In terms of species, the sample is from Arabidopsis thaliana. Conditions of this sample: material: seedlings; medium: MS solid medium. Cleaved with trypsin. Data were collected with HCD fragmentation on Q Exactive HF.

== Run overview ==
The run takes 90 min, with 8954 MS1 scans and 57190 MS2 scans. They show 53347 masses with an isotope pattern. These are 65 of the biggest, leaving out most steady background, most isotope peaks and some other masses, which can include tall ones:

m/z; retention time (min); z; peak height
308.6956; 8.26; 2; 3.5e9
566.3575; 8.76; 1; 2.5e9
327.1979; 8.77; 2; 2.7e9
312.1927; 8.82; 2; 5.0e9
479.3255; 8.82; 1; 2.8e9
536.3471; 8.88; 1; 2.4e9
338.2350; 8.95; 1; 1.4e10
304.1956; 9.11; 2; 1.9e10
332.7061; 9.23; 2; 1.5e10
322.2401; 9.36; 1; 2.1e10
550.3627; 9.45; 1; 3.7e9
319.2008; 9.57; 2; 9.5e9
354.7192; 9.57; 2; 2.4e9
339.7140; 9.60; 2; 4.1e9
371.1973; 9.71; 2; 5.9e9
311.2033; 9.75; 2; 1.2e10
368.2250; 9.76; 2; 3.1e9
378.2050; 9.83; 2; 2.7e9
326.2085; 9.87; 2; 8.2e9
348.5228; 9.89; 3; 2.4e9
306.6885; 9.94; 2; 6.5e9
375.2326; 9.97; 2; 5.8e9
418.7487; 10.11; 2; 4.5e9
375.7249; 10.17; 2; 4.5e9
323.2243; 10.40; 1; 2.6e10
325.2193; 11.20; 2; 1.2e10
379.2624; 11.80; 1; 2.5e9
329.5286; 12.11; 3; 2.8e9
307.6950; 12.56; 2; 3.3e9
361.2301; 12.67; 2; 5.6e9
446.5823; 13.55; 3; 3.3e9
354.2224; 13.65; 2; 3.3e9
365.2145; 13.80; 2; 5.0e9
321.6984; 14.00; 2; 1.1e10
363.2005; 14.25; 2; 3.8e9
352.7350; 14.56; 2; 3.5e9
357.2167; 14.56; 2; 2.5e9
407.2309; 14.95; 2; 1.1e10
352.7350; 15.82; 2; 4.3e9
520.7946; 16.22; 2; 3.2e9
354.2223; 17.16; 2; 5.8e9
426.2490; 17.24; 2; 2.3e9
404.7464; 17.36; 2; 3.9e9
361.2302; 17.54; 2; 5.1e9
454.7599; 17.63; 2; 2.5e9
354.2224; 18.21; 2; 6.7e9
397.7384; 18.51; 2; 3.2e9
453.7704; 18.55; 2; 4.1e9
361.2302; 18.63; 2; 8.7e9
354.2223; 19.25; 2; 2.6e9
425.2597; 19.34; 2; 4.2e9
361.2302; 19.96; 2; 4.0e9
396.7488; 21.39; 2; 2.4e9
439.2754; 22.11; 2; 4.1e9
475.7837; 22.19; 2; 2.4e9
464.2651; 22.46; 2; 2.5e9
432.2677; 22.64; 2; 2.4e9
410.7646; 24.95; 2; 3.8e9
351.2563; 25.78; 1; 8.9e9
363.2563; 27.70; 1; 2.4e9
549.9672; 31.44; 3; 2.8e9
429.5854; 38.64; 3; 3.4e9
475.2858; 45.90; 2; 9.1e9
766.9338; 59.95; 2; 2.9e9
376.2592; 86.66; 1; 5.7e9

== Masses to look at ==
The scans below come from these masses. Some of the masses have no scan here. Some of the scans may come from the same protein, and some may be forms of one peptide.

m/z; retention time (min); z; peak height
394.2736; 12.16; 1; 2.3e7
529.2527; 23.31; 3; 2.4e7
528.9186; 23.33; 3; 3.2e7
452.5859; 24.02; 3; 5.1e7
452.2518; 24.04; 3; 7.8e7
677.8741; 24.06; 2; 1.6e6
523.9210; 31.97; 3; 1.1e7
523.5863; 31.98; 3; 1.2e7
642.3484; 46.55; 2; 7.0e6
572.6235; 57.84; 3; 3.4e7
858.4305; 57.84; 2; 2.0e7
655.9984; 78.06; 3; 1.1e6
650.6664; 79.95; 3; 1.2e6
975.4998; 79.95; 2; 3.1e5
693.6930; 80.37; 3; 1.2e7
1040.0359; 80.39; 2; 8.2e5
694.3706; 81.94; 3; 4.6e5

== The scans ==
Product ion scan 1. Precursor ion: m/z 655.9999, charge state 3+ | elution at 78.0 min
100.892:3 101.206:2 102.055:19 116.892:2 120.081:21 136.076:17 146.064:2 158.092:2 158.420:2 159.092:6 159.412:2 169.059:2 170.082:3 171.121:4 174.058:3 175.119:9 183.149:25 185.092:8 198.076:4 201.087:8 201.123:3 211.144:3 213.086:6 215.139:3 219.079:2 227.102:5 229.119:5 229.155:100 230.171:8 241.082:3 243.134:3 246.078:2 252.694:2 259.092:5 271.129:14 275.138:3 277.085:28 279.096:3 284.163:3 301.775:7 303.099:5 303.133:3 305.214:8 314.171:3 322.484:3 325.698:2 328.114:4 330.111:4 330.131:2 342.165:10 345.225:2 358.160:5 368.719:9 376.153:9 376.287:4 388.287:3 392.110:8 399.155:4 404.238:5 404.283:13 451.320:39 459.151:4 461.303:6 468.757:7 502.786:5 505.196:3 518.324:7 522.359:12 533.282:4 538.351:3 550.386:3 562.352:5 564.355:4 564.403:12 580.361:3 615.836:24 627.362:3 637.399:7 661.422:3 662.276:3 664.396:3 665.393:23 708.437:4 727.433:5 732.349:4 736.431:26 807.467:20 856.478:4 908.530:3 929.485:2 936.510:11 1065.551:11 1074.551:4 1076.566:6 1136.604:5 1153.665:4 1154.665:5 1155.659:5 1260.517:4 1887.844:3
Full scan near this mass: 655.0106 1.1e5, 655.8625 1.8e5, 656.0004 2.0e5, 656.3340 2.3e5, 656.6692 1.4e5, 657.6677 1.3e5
Fragment annotation: y2 229.155, b5 736.431, b4 665.393, imm. F 120.081, b6 807.467, imm. E 102.055, b1 404.283, b7 936.510, b8 1065.551, int(M(ox)ED) 392.110, intact tag 305.214, b3 518.324, a4 637.399, b2 461.303, a1 376.287, a5 708.437, y2-H2O 211.144, int(AEE) 330.131
Peptide call: (tmtpro)-VGGFAAEEAM(ox)EDPIPI [99%]
From: Chaperone protein ClpC2, chloroplastic (CLPC2, Q9SXJ7)

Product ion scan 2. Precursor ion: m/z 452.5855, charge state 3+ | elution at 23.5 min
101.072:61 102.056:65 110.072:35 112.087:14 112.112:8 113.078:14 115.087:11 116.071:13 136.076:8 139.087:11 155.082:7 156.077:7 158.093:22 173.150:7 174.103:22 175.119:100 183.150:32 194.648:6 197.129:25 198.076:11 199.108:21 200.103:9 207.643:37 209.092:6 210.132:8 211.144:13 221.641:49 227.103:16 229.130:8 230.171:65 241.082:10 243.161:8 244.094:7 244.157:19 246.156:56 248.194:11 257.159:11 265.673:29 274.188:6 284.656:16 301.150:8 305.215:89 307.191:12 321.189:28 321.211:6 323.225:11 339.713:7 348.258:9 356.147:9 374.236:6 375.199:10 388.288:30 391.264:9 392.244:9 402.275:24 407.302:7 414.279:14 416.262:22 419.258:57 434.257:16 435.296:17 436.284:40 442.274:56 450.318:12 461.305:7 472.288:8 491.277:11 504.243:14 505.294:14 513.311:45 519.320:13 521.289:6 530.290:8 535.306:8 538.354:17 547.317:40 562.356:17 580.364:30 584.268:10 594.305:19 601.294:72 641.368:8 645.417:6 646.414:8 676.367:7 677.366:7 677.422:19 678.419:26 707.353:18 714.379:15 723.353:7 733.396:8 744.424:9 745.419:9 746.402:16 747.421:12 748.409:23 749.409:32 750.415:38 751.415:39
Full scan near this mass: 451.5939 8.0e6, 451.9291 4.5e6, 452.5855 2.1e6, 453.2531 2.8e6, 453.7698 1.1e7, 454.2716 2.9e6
Fragment annotation: y1 175.119, intact tag 305.215, y5 601.294, imm. E 102.056, imm. Q 101.072, y2 246.156, b1 442.274, b1²⁺ 221.641, b2 513.311, imm. H 110.072, b3²⁺ 321.189, y1-NH3 158.093, y6 714.379, y4 504.243, a1 414.279, imm. R-NH3 112.087, b2²⁺ 257.159, y3 375.199, y5-NH3 584.268, int(PEE) 356.147, b3 641.368, y5²⁺ 301.150, y2-NH3 229.130
Peptide call: (tmtpro)-HAQLPEEAR at M+1 [99%]
From: Chaperone protein ClpC2, chloroplastic (CLPC2, Q9SXJ7)

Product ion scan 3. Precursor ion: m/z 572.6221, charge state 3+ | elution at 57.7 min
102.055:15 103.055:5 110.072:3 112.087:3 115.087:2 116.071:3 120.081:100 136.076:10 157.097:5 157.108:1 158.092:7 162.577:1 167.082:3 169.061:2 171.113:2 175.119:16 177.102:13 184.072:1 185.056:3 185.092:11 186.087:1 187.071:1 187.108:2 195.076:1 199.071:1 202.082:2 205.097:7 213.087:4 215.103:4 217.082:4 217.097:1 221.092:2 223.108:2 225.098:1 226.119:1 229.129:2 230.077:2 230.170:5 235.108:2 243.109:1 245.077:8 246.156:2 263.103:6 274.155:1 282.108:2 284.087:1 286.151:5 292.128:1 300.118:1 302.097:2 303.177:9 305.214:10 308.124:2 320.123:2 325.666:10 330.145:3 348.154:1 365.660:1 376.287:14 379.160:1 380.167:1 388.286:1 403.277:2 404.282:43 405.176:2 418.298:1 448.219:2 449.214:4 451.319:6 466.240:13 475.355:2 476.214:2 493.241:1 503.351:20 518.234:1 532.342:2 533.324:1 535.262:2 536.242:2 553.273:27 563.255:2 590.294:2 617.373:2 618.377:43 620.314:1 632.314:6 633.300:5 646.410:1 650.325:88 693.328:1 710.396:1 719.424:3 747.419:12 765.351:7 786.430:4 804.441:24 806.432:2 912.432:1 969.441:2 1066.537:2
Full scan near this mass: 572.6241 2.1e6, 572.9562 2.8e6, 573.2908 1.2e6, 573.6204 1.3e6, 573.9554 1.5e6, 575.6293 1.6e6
Fragment annotation: imm. F 120.081, y6 650.325, b1 404.282, b3 618.377, y5 553.273, b5 804.441, b2 503.351, y1 175.119, imm. E 102.055, a1 376.287, y4 466.240, int(GF-CO) 177.102, b4 747.419, int(PS) 185.092, imm. Y 136.076, intact tag 305.214, y6²⁺ 325.666, y3 303.177, int(DE) 245.077, y1-NH3 158.092, int(GF) 205.097, y7 765.351, y6-H2O 632.314, int(FD) 263.103, int(PS-CO) 157.097, y3-NH3 286.151, y6-NH3 633.300, y4-NH3 449.214, int(DE-CO) 217.082, b5-H2O 786.430, int(VD) 215.103, int(DP) 213.087, a4 719.424, int(PS-H2O) 167.082, int(PSY-H2O) 330.145, imm. R-NH3 112.087, y2-NH3 229.129, int(GFD) 320.123, y5-H2O 535.262, int(DPS-H2O) 282.108, int(SYG) 308.124, y9 969.441, b7 1066.537, int(DEG) 302.097, y2 246.156, int(YG) 221.092, y9-H2O²⁺ 476.214, a2 475.355, int(EG-H2O) 169.061, int(FD-CO) 235.108, y11³⁺ 405.176, y5-NH3 536.242, int(VD-CO) 187.108, int(PSY) 348.154, int(YGA) 292.128, int(DPS) 300.118, y1-H2O 157.108, int(SYGA) 379.160, int(EG) 187.071, int(DEG-H2O) 284.087
Peptide call: (tmtpro)-VVDEGFDPSYGAR [99%]
From: Chaperone protein ClpC2, chloroplastic (CLPC2, Q9SXJ7)

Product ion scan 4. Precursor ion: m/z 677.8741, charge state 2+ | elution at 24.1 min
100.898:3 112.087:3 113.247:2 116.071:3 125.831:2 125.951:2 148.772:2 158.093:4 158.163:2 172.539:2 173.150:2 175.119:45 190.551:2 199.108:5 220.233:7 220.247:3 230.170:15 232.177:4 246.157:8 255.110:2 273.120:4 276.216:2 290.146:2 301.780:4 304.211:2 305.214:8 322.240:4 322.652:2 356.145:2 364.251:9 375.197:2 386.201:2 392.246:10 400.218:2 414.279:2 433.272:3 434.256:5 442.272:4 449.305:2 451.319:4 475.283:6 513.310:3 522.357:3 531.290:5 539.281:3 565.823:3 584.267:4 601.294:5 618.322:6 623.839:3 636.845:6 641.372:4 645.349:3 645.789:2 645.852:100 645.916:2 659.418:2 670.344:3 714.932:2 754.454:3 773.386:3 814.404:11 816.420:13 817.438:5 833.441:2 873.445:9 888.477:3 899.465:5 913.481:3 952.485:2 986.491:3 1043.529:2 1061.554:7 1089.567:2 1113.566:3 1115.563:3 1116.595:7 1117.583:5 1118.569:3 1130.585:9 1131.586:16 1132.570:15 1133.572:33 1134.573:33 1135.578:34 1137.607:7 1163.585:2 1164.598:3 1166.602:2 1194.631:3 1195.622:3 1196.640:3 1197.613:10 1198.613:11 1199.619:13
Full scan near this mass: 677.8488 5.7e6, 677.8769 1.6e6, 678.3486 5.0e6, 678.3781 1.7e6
Fragment annotation: y1 175.119, intact tag 305.214, y2 246.157, y5 601.294, b1 442.272, y5-NH3 584.267, y1-NH3 158.093, b3 641.372, b4 754.454, imm. R-NH3 112.087, y8 913.481, b2 513.310, a1 414.279, y3 375.197
Peptide call: (tmtpro)-HAQLPEEAR [90%]
From: Chaperone protein ClpC2, chloroplastic (CLPC2, Q9SXJ7)

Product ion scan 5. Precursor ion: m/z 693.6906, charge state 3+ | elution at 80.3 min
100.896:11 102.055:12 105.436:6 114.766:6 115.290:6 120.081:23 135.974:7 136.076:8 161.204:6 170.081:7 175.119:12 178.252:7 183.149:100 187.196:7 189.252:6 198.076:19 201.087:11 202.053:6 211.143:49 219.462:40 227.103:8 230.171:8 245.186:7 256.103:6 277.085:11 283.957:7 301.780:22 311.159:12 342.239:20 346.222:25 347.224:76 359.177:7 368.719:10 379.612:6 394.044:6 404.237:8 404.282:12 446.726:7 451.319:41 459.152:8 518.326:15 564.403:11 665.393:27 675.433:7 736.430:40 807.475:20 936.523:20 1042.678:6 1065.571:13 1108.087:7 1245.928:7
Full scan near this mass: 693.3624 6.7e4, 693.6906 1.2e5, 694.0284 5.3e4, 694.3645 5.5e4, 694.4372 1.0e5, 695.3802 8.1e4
Against scan 1, this peptide measures about 113.07 Da heavier. Shared peaks include scan 1's b1, b3, b4, b5, b6 and b7.
Fragment annotation: b5 736.430, b4 665.393, imm. F 120.081, y3 342.239, b6 807.475, b7 936.523, b3 518.326, b1 404.282, imm. E 102.055, y2 245.186
Peptide call: (tmtpro)-VGGFAAEEAM(ox)EDPIPIL [99%]
From: Chaperone protein ClpC2, chloroplastic (CLPC2, Q9SXJ7)

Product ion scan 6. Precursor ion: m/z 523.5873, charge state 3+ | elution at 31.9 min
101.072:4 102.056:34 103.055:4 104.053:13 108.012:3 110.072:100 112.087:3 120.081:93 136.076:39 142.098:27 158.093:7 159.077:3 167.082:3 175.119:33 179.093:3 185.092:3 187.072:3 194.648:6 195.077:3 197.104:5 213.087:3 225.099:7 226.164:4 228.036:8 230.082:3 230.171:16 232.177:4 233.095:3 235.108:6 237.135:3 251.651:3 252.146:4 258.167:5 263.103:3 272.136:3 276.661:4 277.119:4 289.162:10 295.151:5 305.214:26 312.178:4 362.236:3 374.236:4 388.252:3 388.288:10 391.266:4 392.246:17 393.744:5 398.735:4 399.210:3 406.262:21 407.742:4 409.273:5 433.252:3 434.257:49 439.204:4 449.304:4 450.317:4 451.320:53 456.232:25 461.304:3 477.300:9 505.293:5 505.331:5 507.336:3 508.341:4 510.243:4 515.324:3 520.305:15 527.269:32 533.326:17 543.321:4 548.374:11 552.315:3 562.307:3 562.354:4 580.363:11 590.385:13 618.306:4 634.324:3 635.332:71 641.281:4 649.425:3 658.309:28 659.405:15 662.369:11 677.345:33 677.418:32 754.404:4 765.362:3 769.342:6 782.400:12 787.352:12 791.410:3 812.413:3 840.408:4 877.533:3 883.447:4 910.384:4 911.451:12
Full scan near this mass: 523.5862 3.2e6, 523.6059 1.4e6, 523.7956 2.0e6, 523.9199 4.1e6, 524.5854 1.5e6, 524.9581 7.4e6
Fragment annotation: imm. H 110.072, imm. F 120.081, b3 635.332, imm. E 102.056, y1 175.119, y5 527.269, y6 658.309, intact tag 305.214, y4 456.232, b1 392.246, b2 520.305, imm. M 104.053, b4 782.400, y7 787.352, b5 911.451, int(SH) 225.099, y1-NH3 158.093, y7-H2O 769.342, int(DF-CO) 235.108, y2-NH3 295.151, int(SH-CO) 197.104, y2 312.178, y5-NH3 510.243, b3-NH3 618.306, a4 754.404, int(FE) 277.119, a5 883.447, imm. Q 101.072, y6-NH3 641.281, y4-NH3 439.204, imm. R-NH3 112.087, y3 399.210, int(DF) 263.103
Peptide call: (tmtpro)-SQDFEMAGSHR [99%]
From: Chaperone protein ClpC2, chloroplastic (CLPC2, Q9SXJ7)

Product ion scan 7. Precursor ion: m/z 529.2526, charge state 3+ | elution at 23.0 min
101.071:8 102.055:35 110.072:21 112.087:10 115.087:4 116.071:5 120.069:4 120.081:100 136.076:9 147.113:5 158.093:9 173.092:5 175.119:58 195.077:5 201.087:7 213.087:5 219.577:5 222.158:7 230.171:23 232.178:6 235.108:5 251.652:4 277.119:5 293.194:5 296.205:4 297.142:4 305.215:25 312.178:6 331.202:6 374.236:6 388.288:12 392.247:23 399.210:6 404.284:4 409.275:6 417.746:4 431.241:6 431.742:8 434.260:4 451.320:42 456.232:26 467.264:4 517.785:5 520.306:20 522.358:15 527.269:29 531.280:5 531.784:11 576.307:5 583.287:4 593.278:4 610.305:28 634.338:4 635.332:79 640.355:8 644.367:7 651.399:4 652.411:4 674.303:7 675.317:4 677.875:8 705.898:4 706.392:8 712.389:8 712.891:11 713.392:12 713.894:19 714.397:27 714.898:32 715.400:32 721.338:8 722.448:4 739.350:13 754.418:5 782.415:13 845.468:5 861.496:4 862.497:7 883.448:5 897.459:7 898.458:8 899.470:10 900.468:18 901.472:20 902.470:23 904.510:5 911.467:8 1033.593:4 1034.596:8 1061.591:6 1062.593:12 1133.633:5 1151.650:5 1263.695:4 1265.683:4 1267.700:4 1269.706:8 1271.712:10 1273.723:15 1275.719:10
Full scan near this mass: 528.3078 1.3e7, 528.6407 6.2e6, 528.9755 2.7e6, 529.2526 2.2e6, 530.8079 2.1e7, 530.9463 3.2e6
Fragment annotation: imm. F 120.081, b3 635.332, y1 175.119, imm. E 102.055, y5 527.269, y6-CH4SO 610.305, y4 456.232, intact tag 305.215, b1 392.247, imm. H 110.072, b2 520.306, y7-CH4SO 739.350, imm. R-NH3 112.087, y1-NH3 158.093, imm. Q 101.071, y6 674.303, y3 399.210, y2 312.178
Peptide call: (tmtpro)-SQDFEM(ox)AGSHR at M+1 [99%]
From: Chaperone protein ClpC2, chloroplastic (CLPC2, Q9SXJ7)

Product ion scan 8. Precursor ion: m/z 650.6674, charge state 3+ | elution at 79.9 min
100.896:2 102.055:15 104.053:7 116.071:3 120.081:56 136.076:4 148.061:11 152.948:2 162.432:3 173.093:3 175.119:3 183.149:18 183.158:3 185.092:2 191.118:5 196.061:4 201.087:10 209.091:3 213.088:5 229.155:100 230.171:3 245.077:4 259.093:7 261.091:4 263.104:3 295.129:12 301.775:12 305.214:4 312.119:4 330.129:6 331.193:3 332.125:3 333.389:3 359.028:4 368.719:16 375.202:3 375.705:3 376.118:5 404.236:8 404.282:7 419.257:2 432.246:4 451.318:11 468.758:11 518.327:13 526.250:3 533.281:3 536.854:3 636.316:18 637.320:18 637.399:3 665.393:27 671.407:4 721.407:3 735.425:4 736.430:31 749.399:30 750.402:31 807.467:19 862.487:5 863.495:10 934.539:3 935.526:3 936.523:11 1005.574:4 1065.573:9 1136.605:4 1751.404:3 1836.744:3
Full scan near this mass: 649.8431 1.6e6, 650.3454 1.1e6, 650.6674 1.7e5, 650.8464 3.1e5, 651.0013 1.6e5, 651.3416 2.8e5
Compared with scan 1, this peptide measures about 16.00 Da lighter. Shared peaks include that scan's b1, b3, b4, b5, b6, b7 and y2.
Fragment annotation: y2 229.155, imm. F 120.081, b5 736.430, b4 665.393, b6 807.467, imm. E 102.055, b3 518.327, b7 936.523, int(AE) 201.087, imm. M 104.053, int(EE) 259.093, b1 404.282, int(AEE) 330.129, int(DP) 213.088, int(MED) 376.118, int(ED) 245.077, int(AEE-H2O) 312.119, b9 1136.605, int(ME) 261.091, intact tag 305.214, a4 637.399, int(EAM) 332.125, int(AE-CO) 173.093, int(DP-CO) 185.092
Peptide call: (tmtpro)-VGGFAAEEAMEDPIPI [99%]
From: Chaperone protein ClpC2, chloroplastic (CLPC2, Q9SXJ7)

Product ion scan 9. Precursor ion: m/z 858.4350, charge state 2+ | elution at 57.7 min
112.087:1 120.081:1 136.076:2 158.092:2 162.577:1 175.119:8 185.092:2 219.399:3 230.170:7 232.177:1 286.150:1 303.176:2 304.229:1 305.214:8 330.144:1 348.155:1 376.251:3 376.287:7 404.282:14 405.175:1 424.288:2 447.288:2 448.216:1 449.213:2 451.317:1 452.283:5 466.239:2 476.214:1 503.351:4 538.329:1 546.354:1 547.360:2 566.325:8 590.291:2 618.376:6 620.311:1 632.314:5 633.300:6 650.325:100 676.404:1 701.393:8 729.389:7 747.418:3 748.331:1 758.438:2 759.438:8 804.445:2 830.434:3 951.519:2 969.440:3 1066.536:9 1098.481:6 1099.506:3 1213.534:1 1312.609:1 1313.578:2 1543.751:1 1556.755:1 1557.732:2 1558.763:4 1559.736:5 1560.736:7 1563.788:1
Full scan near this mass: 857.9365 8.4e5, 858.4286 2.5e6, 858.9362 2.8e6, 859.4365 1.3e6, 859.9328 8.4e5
The same neutral mass as scan 3, at another charge and at about the same time. Shared peaks include that scan's b4, b5, b7, y1, y3, y4, y6 and y9.
Fragment annotation: y6 650.325, b1 404.282, b7 1066.536, y1 175.119, intact tag 305.214, a1 376.287, b3 618.376, y6-NH3 633.300, y10 1098.481, y6-H2O 632.314, b2 503.351, y9 969.440, b4 747.418, imm. Y 136.076, y1-NH3 158.092, y4-NH3 449.213, b6 951.519, y4 466.239, b5 804.445, int(PS) 185.092, y3 303.176, imm. R-NH3 112.087, y3-NH3 286.150, int(PSY) 348.155, imm. F 120.081, y7-NH3 748.331, int(PSY-H2O) 330.144, int(PSYG) 405.175, y9-H2O²⁺ 476.214
Peptide call: (tmtpro)-VVDEGFDPSYGAR [99%]
From: Chaperone protein ClpC2, chloroplastic (CLPC2, Q9SXJ7)

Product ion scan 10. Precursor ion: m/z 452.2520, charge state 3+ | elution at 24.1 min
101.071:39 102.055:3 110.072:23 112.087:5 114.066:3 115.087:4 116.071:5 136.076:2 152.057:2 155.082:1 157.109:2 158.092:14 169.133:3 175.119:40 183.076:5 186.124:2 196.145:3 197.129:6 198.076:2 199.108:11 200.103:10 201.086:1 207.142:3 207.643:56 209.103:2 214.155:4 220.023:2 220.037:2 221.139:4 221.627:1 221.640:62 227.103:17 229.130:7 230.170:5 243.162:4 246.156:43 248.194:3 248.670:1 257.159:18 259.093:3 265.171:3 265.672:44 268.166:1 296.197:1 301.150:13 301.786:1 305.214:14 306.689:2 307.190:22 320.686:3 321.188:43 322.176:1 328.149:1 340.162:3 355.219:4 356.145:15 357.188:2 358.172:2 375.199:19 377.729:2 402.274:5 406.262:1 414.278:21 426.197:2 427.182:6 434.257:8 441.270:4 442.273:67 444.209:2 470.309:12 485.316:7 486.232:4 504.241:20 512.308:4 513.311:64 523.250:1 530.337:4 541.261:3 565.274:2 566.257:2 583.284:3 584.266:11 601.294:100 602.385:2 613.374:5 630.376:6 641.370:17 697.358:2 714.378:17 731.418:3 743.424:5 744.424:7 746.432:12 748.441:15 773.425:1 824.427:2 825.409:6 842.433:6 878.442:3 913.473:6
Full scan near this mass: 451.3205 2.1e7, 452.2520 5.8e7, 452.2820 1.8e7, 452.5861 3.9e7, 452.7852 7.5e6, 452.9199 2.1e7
Same neutral mass as scan 4, in a different charge state and at about the same time. Recurring here: that scan's b1, b2, b3, y1, y2, y3, y5 and y8.
Fragment annotation: y5 601.294, b1 442.273, b2 513.311, b1²⁺ 221.640, b3²⁺ 321.188, y2 246.156, y1 175.119, imm. Q 101.071, imm. H 110.072, a1 414.278, y4 504.241, y3 375.199, b2²⁺ 257.159, y6 714.378, b3 641.370, int(PE) 227.103, int(PEE) 356.145, intact tag 305.214, y1-NH3 158.092, y5²⁺ 301.150, y5-NH3 584.266, int(PE-CO) 199.108, int(AQ) 200.103, a2 485.316, y2-NH3 229.130, y7-NH3 825.409, y7 842.433, int(PEEA) 427.182, y8 913.473, a3 613.374, imm. R-NH3 112.087, int(EA-H2O) 183.076, y4-H2O 486.232, imm. E 102.055, y5-H2O 583.284, int(EE) 259.093, y3-NH3 358.172, y6-NH3 697.358, b4²⁺ 377.729, y3-H2O 357.188, y1-H2O 157.109, y7-H2O 824.427, int(EA) 201.086
Peptide call: (tmtpro)-HAQLPEEAR [99%]
From: Chaperone protein ClpC2, chloroplastic (CLPC2, Q9SXJ7)

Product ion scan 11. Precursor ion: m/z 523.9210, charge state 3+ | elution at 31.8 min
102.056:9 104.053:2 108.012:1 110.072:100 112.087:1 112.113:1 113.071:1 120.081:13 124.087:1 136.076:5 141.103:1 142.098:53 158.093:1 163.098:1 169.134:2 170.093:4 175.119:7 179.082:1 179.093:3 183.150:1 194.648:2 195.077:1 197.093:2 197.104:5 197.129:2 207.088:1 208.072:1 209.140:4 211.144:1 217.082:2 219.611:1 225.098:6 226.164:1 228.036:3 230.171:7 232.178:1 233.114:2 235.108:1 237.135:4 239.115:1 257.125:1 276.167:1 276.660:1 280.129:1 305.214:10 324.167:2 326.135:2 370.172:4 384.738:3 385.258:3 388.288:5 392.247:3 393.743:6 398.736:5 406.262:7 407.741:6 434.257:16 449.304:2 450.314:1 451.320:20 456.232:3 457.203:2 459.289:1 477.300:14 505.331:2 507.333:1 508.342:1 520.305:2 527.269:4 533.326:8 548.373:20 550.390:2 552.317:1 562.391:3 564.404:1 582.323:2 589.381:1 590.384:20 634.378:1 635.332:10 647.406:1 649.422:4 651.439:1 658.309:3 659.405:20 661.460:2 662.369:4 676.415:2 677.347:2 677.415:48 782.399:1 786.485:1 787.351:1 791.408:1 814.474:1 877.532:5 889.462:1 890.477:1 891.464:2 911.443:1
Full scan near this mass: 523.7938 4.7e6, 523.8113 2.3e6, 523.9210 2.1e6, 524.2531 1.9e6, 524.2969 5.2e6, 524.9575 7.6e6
Fragment annotation: imm. H 110.072, imm. F 120.081, intact tag 305.214, b3 635.332, imm. E 102.056, y1 175.119, y5 527.269, y6 658.309, y4 456.232, b1 392.247, imm. M 104.053, b2 520.305, y4-H2O²⁺ 219.611, y7 787.351, b4 782.399, b5 911.443, y1-NH3 158.093, imm. R-NH3 112.087
Peptide call: (tmtpro)-SQDFEMAGSHR at M+1 [90%]
From: Chaperone protein ClpC2, chloroplastic (CLPC2, Q9SXJ7)

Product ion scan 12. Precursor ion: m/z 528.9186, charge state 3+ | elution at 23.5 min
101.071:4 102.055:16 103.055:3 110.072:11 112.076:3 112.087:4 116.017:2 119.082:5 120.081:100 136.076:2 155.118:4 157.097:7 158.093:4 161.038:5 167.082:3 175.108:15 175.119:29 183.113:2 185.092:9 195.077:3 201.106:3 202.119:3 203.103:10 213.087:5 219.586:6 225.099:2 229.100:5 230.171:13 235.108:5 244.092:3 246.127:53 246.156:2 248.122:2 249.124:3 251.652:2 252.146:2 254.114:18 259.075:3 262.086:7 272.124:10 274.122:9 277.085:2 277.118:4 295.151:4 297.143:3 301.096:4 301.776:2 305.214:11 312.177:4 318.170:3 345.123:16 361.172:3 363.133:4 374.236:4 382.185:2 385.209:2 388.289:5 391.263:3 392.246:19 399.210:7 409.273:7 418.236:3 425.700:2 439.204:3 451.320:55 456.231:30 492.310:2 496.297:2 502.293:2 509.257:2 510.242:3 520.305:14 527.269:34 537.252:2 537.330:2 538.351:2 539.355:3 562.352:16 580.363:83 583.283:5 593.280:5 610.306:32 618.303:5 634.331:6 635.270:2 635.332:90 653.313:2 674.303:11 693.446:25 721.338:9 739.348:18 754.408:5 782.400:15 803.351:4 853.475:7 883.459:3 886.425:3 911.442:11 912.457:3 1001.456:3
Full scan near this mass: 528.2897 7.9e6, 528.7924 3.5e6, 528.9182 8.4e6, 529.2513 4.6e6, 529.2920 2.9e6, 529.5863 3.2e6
Against scan 6, this peptide measures about 15.99 Da heavier. Shared peaks include scan 6's b3, b4, b5, y1, y2, y3, y4 and y5. Shifted by that mass: that scan's y6 to 674.303, y7 to 803.351.
Fragment annotation: imm. F 120.081, b3 635.332, y5 527.269, y6-CH4SO 610.306, y4 456.231, y1 175.119, b1 392.246, y7-CH4SO 739.348, imm. E 102.055, b4 782.400, b2 520.305, imm. H 110.072, intact tag 305.214, b5 911.442, y6 674.303, y3 399.210, b3-NH3 618.303, a4 754.408, y1-NH3 158.093, y2-NH3 295.151, imm. R-NH3 112.087, imm. Q 101.071, y2 312.177, y7 803.351, int(M(ox)AGS) 363.133, y4-NH3 439.204, y5-NH3 510.242, b2-H2O 502.293, a2 492.310, y5-H2O 509.257, y3-NH3 382.185
Peptide call: (tmtpro)-SQDFEM(ox)AGSHR [99%]
From: Chaperone protein ClpC2, chloroplastic (CLPC2, Q9SXJ7)

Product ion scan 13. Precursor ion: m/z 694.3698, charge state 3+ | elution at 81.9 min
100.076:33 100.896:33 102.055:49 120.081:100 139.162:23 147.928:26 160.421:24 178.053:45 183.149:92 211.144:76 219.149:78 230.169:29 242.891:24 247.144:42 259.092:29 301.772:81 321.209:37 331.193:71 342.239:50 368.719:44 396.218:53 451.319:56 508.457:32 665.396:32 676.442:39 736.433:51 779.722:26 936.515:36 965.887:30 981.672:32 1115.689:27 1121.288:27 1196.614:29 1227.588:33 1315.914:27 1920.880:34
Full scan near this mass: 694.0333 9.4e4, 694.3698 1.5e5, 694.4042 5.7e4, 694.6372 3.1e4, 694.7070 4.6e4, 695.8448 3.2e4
Fragment annotation: imm. F 120.081, b5 736.433, y3 342.239, imm. E 102.055, b7 936.515, b4 665.396
Peptide call: (tmtpro)-VGGFAAEEAM(ox)EDPIPIL at M+2 [65%]; else other [35%]
From: Chaperone protein ClpC2, chloroplastic (CLPC2, Q9SXJ7), if the peptide is right

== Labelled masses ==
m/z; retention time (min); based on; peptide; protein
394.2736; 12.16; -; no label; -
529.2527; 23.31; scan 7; (tmtpro)-SQDFEM(ox)AGSHR at M+1; CLPC2
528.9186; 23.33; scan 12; (tmtpro)-SQDFEM(ox)AGSHR; CLPC2
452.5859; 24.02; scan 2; (tmtpro)-HAQLPEEAR at M+1; CLPC2
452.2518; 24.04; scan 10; (tmtpro)-HAQLPEEAR; CLPC2
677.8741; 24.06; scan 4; (tmtpro)-HAQLPEEAR; CLPC2
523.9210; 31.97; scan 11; (tmtpro)-SQDFEMAGSHR at M+1; CLPC2
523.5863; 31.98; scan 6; (tmtpro)-SQDFEMAGSHR; CLPC2
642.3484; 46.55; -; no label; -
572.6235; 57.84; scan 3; (tmtpro)-VVDEGFDPSYGAR; CLPC2
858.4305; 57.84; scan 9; (tmtpro)-VVDEGFDPSYGAR; CLPC2
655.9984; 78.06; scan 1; (tmtpro)-VGGFAAEEAM(ox)EDPIPI; CLPC2
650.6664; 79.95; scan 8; (tmtpro)-VGGFAAEEAMEDPIPI; CLPC2
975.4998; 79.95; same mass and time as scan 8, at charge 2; (tmtpro)-VGGFAAEEAMEDPIPI; CLPC2
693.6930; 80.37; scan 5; (tmtpro)-VGGFAAEEAM(ox)EDPIPIL; CLPC2
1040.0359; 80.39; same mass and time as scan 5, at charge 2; (tmtpro)-VGGFAAEEAM(ox)EDPIPIL; CLPC2
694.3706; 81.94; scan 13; (tmtpro)-VGGFAAEEAM(ox)EDPIPIL at M+2 (uncertain); CLPC2, if the peptide is right

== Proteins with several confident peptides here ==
- Scans 1, 2, 3, 4, 5, 6, 7, 8, 9, 10, 11 and 12: 5 peptides of Chaperone protein ClpC2, chloroplastic (CLPC2, Q9SXJ7). These scans cover residues 521-529, 548-558, 875-887 and 936-952 of its 952 residues. Scan 13 may belong here too.